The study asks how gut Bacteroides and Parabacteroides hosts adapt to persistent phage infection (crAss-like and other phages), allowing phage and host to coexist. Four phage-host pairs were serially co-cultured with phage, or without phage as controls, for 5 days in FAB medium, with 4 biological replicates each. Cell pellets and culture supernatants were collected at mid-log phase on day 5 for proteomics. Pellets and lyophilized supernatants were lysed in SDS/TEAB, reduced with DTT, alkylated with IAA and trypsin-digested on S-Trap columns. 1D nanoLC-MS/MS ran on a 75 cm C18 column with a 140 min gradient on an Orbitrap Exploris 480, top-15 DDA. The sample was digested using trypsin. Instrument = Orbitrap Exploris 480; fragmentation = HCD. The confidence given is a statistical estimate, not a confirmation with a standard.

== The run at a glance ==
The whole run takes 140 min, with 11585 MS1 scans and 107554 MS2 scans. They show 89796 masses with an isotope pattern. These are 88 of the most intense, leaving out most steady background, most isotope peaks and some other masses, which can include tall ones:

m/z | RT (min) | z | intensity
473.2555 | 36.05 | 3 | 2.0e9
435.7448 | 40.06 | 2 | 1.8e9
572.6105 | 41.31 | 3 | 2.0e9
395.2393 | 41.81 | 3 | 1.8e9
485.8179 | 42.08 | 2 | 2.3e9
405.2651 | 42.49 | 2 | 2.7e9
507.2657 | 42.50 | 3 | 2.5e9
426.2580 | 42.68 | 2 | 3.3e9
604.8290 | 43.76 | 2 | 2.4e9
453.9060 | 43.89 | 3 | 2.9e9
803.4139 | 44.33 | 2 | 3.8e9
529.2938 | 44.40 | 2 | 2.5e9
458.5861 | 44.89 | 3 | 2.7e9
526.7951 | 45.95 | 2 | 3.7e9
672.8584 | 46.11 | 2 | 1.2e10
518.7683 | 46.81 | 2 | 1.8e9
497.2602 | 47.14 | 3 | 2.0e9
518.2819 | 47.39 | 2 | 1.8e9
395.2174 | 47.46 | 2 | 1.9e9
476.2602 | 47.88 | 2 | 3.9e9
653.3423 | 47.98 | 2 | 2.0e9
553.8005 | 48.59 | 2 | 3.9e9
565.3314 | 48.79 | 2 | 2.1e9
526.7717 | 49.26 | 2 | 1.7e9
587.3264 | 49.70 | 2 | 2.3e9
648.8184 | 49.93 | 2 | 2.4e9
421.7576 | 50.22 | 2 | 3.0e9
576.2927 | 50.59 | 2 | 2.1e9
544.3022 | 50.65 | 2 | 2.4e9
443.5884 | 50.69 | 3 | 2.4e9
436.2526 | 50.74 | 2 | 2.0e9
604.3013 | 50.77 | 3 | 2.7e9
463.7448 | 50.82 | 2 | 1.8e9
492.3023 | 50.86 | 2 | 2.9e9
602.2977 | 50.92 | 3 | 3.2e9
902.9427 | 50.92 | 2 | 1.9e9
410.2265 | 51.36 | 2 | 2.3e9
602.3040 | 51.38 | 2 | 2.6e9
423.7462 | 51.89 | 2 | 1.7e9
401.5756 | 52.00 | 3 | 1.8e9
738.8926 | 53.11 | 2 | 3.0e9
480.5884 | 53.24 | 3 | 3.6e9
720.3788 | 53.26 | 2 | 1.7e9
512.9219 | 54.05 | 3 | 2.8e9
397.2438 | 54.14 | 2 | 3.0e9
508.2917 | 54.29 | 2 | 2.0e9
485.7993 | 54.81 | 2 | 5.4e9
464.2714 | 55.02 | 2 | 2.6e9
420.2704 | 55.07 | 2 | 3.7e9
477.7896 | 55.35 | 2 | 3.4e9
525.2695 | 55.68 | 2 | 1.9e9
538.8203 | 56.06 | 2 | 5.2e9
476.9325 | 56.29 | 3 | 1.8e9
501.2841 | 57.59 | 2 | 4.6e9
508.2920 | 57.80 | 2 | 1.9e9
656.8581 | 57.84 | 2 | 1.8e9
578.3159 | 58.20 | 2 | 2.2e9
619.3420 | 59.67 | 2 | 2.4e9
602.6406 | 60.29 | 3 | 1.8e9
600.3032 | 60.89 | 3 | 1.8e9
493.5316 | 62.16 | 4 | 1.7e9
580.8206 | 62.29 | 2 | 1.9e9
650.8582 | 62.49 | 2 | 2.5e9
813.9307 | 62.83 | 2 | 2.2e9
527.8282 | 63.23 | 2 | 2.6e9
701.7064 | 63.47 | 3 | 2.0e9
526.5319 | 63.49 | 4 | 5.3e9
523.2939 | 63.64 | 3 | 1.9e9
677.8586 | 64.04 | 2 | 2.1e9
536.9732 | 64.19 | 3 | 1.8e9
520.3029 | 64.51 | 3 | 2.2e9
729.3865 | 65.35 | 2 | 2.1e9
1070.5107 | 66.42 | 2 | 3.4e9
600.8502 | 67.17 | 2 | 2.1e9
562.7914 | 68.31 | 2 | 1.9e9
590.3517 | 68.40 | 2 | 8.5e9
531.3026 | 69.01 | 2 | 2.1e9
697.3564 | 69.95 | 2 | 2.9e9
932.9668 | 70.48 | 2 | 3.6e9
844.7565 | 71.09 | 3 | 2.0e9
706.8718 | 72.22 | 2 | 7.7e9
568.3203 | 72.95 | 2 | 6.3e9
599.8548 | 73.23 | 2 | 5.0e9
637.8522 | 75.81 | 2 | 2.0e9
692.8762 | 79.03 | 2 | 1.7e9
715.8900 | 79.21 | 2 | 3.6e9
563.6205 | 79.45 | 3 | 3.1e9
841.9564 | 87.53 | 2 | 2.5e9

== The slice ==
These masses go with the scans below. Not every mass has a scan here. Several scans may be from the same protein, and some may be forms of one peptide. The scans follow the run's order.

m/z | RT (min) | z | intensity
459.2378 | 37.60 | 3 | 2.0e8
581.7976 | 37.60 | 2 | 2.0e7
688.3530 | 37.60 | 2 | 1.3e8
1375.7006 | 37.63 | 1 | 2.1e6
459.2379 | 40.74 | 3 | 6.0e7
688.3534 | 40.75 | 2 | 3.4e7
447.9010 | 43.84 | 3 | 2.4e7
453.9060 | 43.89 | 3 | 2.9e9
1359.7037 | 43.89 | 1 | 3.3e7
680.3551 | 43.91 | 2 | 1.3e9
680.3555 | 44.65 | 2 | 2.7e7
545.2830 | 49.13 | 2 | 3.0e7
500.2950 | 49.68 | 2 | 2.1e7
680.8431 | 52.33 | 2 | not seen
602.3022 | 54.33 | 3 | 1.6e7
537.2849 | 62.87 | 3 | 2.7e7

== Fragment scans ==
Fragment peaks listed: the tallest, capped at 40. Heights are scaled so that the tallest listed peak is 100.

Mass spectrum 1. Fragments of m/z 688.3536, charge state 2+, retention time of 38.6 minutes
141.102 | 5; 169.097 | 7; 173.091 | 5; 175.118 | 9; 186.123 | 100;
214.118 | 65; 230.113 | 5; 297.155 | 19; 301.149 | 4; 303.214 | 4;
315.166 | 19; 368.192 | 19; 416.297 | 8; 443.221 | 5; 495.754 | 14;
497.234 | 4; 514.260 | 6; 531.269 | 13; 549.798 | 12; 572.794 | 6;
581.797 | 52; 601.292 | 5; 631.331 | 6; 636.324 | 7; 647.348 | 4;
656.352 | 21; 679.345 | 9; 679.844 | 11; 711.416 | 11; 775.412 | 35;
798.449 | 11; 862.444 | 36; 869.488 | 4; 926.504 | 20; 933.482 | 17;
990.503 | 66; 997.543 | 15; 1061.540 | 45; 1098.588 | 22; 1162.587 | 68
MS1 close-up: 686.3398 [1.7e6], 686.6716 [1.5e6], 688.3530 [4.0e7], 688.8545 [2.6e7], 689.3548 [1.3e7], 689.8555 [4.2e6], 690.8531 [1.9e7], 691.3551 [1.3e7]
Assigned peaks: {"175.118": "y1 +R", "303.214": "y2 +K", "416.297": "y3 +I", "775.412": "y6 +PM[Oxidation]D", "862.444": "y7 +S", "933.482": "y8 +A", "990.503": "y9 +G", "495.754": "y9++", "1061.540": "y10 +A", "531.269": "y10++", "1162.587": "y11 +T", "581.797": "y11++", "631.331": "y12++ +V", "214.118": "b2 +NV", "315.166": "b3 +T", "443.221": "b5 +AG", "514.260": "b6 +A", "601.292": "b7 +S", "711.416": "y6-CH4SO", "798.449": "y7-CH4SO", "869.488": "y8-CH4SO", "926.504": "y9-CH4SO", "997.543": "y10-CH4SO", "1098.588": "y11-CH4SO", "549.798": "y11-CH4SO++", "572.794": "y11-H2O++", "297.155": "b3-H2O", "368.192": "b4-H2O", "497.234": "b6-NH3", "186.123": "a2", "656.352": "precursor-CH4SO++", "679.345": "precursor-H2O++", "679.844": "precursor-NH3++", "173.091": "int. TA", "230.113": "int. TAG", "301.149": "int. TAGA"}
Putative peptide: NVTAGASPM[Oxidation]DIKR (99%)

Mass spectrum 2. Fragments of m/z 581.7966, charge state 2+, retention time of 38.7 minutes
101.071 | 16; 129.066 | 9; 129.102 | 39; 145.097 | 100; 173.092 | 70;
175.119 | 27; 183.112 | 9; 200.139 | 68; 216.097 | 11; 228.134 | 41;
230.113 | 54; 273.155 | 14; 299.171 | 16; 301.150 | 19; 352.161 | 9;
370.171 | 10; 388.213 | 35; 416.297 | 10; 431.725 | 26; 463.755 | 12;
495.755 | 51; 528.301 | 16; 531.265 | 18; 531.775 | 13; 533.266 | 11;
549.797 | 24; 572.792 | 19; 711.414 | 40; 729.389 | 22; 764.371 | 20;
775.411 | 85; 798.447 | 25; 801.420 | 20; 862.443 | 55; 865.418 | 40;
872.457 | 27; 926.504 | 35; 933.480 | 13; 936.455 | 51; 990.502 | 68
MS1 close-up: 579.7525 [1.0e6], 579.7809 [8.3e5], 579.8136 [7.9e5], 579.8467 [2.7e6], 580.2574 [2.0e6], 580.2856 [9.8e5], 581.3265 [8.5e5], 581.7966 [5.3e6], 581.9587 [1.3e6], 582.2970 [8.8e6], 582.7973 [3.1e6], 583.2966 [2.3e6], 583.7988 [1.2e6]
Against scan 1, the neutral mass is about 213.11 Da lighter. The two peak together, so the shorter may have broken off the longer in the ion source. Recurring here: that scan's y1, y3, y6, y7, y8, y9 and y9++. Moved by the same mass: scan 1's b5 to 230.113 (b3 here), b6 to 301.150 (b4 here).
Assigned peaks: {"175.119": "y1 +R", "416.297": "y3 +IK", "775.411": "y6 +PM[Oxidation]D", "388.213": "y6++", "862.443": "y7 +S", "431.725": "y7++", "933.480": "y8 +A", "990.502": "y9 +G", "495.755": "y9++", "173.092": "b2 +TA", "230.113": "b3 +G", "301.150": "b4 +A", "711.414": "y6-CH4SO", "798.447": "y7-CH4SO", "926.504": "y9-CH4SO", "463.755": "y9-CH4SO++", "370.171": "b5-H2O", "145.097": "a2", "273.155": "a4", "549.797": "precursor-CH4SO++", "572.792": "precursor-H2O++", "101.071": "int. AG-CO", "129.066": "int. AG", "216.097": "int. GAS"}
Putative peptide: TAGASPM[Oxidation]DIKR (95%) / TAGASP[Oxidation]MDIKR (5%)

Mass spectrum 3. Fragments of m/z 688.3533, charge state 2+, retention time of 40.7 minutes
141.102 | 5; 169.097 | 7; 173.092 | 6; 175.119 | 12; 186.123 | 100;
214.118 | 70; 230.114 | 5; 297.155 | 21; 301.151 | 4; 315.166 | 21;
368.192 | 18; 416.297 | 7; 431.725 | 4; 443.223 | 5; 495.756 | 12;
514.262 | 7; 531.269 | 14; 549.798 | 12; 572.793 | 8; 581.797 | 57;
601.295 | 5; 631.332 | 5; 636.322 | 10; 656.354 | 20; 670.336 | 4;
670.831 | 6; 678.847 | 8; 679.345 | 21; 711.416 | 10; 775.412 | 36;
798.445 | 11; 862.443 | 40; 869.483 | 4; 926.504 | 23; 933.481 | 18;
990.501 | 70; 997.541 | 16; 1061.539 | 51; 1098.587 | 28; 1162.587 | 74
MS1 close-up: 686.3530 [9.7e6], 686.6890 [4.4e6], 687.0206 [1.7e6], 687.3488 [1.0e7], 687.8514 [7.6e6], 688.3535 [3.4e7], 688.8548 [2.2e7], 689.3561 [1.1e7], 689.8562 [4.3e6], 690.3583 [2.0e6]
Same precursor as scan 1, but 2 min later. Recurring here: scan 1's y8, y9, y9++, y10, y10++, y11, y11++ and y12++.
Assigned peaks: {"175.119": "y1 +R", "416.297": "y3 +IK", "775.412": "y6 +PM[Oxidation]D", "862.443": "y7 +S", "431.725": "y7++", "933.481": "y8 +A", "990.501": "y9 +G", "495.756": "y9++", "1061.539": "y10 +A", "531.269": "y10++", "1162.587": "y11 +T", "581.797": "y11++", "631.332": "y12++ +V", "214.118": "b2 +NV", "315.166": "b3 +T", "443.223": "b5 +AG", "514.262": "b6 +A", "601.295": "b7 +S", "711.416": "y6-CH4SO", "798.445": "y7-CH4SO", "869.483": "y8-CH4SO", "926.504": "y9-CH4SO", "997.541": "y10-CH4SO", "1098.587": "y11-CH4SO", "549.798": "y11-CH4SO++", "572.793": "y11-H2O++", "297.155": "b3-H2O", "368.192": "b4-H2O", "186.123": "a2", "656.354": "precursor-CH4SO++", "679.345": "precursor-H2O++", "173.092": "int. TA", "230.114": "int. TAG", "301.151": "int. TAGA"}
Putative peptide: NVTAGASPM[Oxidation]DIKR (99%)

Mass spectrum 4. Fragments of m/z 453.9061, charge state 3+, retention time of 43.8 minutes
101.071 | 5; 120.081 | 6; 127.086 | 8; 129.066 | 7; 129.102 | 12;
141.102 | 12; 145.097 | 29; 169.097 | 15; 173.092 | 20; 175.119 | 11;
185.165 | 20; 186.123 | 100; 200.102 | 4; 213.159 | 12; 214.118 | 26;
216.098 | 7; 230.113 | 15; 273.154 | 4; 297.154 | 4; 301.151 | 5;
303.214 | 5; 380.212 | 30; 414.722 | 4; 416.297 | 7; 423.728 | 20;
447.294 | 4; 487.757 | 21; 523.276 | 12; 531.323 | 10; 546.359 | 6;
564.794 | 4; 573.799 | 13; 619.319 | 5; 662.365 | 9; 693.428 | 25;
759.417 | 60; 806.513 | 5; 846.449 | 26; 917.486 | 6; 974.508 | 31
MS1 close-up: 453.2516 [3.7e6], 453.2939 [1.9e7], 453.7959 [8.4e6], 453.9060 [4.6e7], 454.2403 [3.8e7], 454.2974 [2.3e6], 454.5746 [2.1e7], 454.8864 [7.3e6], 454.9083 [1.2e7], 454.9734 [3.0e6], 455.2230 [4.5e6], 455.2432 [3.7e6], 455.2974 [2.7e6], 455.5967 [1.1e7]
Relative to scan 3, the neutral mass is about 16.00 Da lighter. Recurring here: scan 3's b2, y1 and y3. Moved by the same mass, divided by the ion's charge: scan 3's y6 to 759.417, y7 to 846.449, y7++ to 423.728, y8 to 917.486, y9 to 974.508.
Assigned peaks: {"175.119": "y1 +R", "303.214": "y2 +K", "416.297": "y3 +I", "531.323": "y4 +D", "662.365": "y5 +M", "759.417": "y6 +P", "380.212": "y6++", "846.449": "y7 +S", "423.728": "y7++", "917.486": "y8 +A", "974.508": "y9 +G", "487.757": "y9++", "523.276": "y10++ +A", "573.799": "y11++ +T", "214.118": "b2 +NV", "414.722": "y7-H2O++", "564.794": "y11-H2O++", "297.154": "b3-H2O", "186.123": "a2", "101.071": "int. AG-CO", "129.066": "int. AG", "145.097": "int. TA-CO", "173.092": "int. TA", "200.102": "int. AGA", "216.098": "int. GAS", "230.113": "int. TAG", "301.151": "int. TAGA"}
Putative peptide: NVTAGASPMDIKR (99%)
Probably co-isolated: VLFVATKK, charge 2, m/z 453.29; its peaks: b2 213.159, y4 447.294, y5 546.359, y6 693.428, y7 806.513

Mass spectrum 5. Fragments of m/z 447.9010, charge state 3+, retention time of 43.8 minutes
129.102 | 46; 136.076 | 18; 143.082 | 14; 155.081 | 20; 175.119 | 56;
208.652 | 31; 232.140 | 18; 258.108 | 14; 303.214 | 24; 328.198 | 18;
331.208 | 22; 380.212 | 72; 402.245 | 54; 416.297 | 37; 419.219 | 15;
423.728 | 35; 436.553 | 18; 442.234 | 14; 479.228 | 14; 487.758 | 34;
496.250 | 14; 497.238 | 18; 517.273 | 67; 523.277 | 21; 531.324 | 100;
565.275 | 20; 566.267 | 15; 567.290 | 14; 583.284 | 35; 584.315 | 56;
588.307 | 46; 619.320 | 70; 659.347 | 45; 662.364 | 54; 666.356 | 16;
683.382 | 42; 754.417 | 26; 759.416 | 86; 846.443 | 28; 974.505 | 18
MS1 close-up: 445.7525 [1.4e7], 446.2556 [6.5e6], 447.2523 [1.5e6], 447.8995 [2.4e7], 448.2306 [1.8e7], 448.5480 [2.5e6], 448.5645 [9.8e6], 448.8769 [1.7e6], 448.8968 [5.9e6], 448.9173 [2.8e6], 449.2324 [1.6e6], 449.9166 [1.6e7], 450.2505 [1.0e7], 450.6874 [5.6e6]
Compared with scan 4, the neutral mass is about 18.02 Da lighter. The peaks in common include scan 4's y5, y6, y6++, y7, y7++, y9, y9++ and y10++.
Assigned peaks: {"175.119": "y1 +R", "303.214": "y2 +K", "416.297": "y3 +I", "208.652": "y3++", "531.324": "y4 +D", "662.364": "y5 +M", "759.416": "y6 +P", "380.212": "y6++", "846.443": "y7 +S", "423.728": "y7++", "974.505": "y9 +GA", "487.758": "y9++", "523.277": "y10++ +A", "496.250": "b6", "583.284": "b7 +S", "479.228": "b6-NH3", "565.275": "b7-H2O", "155.081": "int. T[Dehydrated]A"}
Putative peptide: NVT[Dehydrated]AGASPMDIKR (85%) / something else (15%)

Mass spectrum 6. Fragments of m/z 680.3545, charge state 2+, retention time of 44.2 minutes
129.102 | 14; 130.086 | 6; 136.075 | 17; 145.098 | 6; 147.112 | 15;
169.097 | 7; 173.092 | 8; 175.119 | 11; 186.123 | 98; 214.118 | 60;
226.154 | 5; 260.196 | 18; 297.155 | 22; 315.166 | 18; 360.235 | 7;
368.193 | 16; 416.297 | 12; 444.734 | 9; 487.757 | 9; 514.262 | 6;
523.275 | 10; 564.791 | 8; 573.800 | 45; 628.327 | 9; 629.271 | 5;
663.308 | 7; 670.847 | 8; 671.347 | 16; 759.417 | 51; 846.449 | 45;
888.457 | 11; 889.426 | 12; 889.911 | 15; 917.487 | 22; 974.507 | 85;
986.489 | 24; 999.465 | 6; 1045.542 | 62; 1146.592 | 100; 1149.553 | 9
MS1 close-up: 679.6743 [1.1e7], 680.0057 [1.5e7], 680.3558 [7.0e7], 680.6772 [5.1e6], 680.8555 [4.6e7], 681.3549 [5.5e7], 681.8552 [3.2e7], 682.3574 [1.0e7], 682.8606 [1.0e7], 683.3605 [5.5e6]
The same neutral mass as scan 4, in a different charge state and at about the same time. Recurring here: that scan's y3, y6, y7, y8, y9, y9++, y10++ and y11++.
Assigned peaks: {"175.119": "y1 +R", "416.297": "y3 +IK", "759.417": "y6 +PMD", "846.449": "y7 +S", "917.487": "y8 +A", "974.507": "y9 +G", "487.757": "y9++", "1045.542": "y10 +A", "523.275": "y10++", "1146.592": "y11 +T", "573.800": "y11++", "214.118": "b2 +NV", "315.166": "b3 +T", "514.262": "b6 +AGA", "564.791": "y11-H2O++", "297.155": "b3-H2O", "368.193": "b4-H2O", "186.123": "a2", "671.347": "precursor-H2O++", "145.098": "int. TA-CO", "173.092": "int. TA"}
Putative peptide: NVTAGASPMDIKR (99%)
Probably co-isolated: ITRGDVAGTDYPKAC[Carbamidomethyl]GDLK, charge 3, m/z 679.67; its peaks: y1 147.112, y2 260.196, y6 663.308, y8 888.457, b10 986.489, b11 1149.553

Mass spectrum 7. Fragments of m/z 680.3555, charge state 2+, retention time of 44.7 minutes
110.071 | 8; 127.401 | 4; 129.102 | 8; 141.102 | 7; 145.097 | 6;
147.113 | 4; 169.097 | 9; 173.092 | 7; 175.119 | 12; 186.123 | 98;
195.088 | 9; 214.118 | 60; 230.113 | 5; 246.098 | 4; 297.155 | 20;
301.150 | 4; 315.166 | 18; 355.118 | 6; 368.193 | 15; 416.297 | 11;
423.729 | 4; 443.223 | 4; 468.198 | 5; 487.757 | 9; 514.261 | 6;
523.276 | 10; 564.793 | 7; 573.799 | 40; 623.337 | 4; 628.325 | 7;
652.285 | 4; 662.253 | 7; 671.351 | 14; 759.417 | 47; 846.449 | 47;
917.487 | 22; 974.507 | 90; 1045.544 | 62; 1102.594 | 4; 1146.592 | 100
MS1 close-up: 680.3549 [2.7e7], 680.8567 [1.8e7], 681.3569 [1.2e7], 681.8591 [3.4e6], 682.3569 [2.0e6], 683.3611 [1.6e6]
The same neutral mass as scan 4, in a different charge state. The peaks in common include scan 4's y6, y7, y7++, y8, y9, y9++, y10++ and y11++.
Assigned peaks: {"175.119": "y1 +R", "416.297": "y3 +IK", "759.417": "y6 +PMD", "846.449": "y7 +S", "423.729": "y7++", "917.487": "y8 +A", "974.507": "y9 +G", "487.757": "y9++", "1045.544": "y10 +A", "523.276": "y10++", "1146.592": "y11 +T", "573.799": "y11++", "623.337": "y12++ +V", "214.118": "b2 +NV", "315.166": "b3 +T", "443.223": "b5 +AG", "514.261": "b6 +A", "564.793": "y11-H2O++", "297.155": "b3-H2O", "368.193": "b4-H2O", "186.123": "a2", "671.351": "precursor-H2O++", "145.097": "int. TA-CO", "173.092": "int. TA", "230.113": "int. TAG", "301.150": "int. TAGA"}
Putative peptide: NVTAGASPMDIKR (99%)

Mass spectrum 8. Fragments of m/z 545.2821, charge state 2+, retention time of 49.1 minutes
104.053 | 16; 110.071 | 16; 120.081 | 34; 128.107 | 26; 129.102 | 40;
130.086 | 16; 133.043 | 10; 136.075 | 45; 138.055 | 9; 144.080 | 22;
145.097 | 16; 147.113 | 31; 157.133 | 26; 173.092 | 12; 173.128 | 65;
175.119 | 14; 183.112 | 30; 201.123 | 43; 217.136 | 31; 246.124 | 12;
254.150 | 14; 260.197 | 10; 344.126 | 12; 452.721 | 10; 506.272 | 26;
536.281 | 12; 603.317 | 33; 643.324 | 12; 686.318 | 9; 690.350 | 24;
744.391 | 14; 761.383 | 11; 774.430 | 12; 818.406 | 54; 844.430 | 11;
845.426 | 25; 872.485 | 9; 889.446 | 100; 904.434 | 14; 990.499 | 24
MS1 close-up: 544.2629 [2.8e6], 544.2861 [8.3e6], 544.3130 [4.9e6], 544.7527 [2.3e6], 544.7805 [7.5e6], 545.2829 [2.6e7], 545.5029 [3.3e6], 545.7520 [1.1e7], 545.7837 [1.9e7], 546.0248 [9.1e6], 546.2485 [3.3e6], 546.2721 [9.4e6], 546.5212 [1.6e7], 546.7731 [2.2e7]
Assigned peaks: {"147.113": "y1 +K", "260.197": "y2 +I", "603.317": "y5 +PMD", "690.350": "y6 +S", "761.383": "y7 +A", "818.406": "y8 +G", "889.446": "y9 +A", "990.499": "y10 +T", "201.123": "b2 +VT", "129.102": "y1-H2O", "130.086": "y1-NH3", "183.112": "b2-H2O", "254.150": "b3-H2O", "173.128": "a2", "536.281": "precursor-H2O++", "145.097": "int. TA-CO", "173.092": "int. TA", "344.126": "int. PMD", "104.053": "immonium M"}
Putative peptide: VTAGASPMDIK (99%)

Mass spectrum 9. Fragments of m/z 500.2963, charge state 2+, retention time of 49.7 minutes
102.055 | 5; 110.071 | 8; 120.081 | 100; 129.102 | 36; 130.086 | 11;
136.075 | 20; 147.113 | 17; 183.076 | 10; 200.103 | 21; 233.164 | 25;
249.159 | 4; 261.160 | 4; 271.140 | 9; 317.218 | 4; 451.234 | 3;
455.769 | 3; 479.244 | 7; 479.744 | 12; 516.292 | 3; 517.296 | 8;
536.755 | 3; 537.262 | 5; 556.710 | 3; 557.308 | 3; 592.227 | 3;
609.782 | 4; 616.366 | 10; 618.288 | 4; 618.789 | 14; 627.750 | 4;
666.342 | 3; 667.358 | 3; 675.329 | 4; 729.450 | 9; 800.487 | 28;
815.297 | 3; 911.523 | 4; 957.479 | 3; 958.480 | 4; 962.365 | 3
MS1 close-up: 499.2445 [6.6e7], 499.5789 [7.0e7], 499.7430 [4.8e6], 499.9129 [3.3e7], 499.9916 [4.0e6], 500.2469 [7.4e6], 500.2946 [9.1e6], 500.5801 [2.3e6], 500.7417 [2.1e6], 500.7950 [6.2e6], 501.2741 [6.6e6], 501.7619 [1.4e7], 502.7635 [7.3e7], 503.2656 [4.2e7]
Assigned peaks: {"147.113": "y1 +K", "317.218": "y3 +GL", "517.296": "y5 +AE", "616.366": "y6 +V", "729.450": "y7 +I", "800.487": "y8 +A", "200.103": "b2 +AQ", "271.140": "b3 +A", "129.102": "y1-H2O", "130.086": "y1-NH3", "911.523": "y9-NH3", "455.769": "y9-H2O++", "183.076": "b2-NH3", "666.342": "b7-NH3", "102.055": "immonium E"}
Putative peptide: AQAIVAEGLK (99%)

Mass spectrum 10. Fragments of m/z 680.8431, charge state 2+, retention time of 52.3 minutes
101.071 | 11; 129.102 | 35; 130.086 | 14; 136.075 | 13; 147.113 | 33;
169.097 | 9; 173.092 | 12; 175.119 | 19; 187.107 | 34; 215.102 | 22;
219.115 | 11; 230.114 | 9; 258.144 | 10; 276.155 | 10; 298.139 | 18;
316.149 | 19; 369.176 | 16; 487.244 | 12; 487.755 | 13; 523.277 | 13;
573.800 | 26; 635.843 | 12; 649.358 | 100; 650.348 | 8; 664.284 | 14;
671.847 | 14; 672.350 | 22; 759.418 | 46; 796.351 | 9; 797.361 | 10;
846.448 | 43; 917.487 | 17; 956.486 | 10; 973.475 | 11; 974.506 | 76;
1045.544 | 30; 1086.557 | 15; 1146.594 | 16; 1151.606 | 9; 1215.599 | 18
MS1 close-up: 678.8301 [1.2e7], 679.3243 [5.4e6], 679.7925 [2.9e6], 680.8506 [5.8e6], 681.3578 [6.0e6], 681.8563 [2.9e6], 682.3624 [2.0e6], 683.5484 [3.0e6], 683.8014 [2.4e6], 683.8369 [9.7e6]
Relative to scan 4, the neutral mass is about 0.98 Da heavier. Shared peaks include scan 4's y1, y6, y7, y8, y9, y9++, y10++ and y11++.
Assigned peaks: {"175.119": "y1 +R", "759.418": "y6", "846.448": "y7 +S", "917.487": "y8 +A", "974.506": "y9 +G", "487.755": "y9++", "1045.544": "y10 +A", "523.277": "y10++", "1146.594": "y11 +T", "573.800": "y11++", "215.102": "b2 +N[Deamidated]V", "316.149": "b3 +T", "298.139": "b3-H2O", "369.176": "b4-H2O", "187.107": "a2", "671.847": "precursor-H2O++", "173.092": "int. TA", "230.114": "int. TAG", "672.350": "precursor-H2O++ iso1"}
Putative peptide: N[Deamidated]VTAGASPMDIKR (98%)

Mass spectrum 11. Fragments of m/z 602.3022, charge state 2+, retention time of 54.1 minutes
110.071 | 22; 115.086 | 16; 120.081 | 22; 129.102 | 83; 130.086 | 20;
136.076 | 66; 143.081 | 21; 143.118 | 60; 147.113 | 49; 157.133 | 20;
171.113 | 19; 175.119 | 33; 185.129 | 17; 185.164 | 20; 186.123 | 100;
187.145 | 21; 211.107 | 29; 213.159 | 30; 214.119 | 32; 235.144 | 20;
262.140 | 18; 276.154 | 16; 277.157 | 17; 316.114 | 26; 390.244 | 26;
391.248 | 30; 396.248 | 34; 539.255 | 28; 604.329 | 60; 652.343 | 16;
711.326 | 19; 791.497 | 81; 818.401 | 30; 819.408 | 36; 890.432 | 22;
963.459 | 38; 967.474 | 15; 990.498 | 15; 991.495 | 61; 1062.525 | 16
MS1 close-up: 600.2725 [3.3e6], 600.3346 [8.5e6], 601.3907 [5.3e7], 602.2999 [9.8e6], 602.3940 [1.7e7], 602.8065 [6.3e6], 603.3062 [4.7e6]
Compared with scan 8, this peptide measures about 114.04 Da heavier. The peaks in common include scan 8's y1, y8 and y10.
Assigned peaks: {"147.113": "y1 +K", "818.401": "y8", "990.498": "y10 +TA", "214.119": "b2 +NV", "129.102": "y1-H2O", "130.086": "y1-NH3", "186.123": "a2"}
Putative peptide: NVTAGASPMDIK (90%)

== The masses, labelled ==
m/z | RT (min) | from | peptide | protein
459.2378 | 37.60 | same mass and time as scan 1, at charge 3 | NVTAGASPM[Oxidation]DIKR | groL
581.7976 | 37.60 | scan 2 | TAGASPM[Oxidation]DIKR (site uncertain) | groL
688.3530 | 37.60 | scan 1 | NVTAGASPM[Oxidation]DIKR | groL
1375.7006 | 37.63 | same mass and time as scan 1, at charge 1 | NVTAGASPM[Oxidation]DIKR | groL
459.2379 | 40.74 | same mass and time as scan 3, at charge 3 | NVTAGASPM[Oxidation]DIKR | groL
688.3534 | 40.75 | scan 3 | NVTAGASPM[Oxidation]DIKR | groL
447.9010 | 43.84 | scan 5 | NVT[Dehydrated]AGASPMDIKR | groL
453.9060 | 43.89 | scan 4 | NVTAGASPMDIKR | groL
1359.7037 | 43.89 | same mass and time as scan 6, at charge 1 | NVTAGASPMDIKR | groL
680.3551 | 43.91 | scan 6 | NVTAGASPMDIKR | groL
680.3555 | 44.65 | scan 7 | NVTAGASPMDIKR | groL
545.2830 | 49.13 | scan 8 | VTAGASPMDIK | groL
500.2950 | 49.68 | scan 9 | AQAIVAEGLK | groL
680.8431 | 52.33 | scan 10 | N[Deamidated]VTAGASPMDIKR | groL
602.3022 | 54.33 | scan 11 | NVTAGASPMDIK | groL
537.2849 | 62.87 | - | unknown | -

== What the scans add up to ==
- Scans 1, 2, 3, 4, 5, 6, 7, 8, 9, 10 and 11: 5 peptides of Chaperonin GroEL (groL, A0A139LU47, Bacteroides intestinalis). These scans cover residues 95-117 of its 545 residues.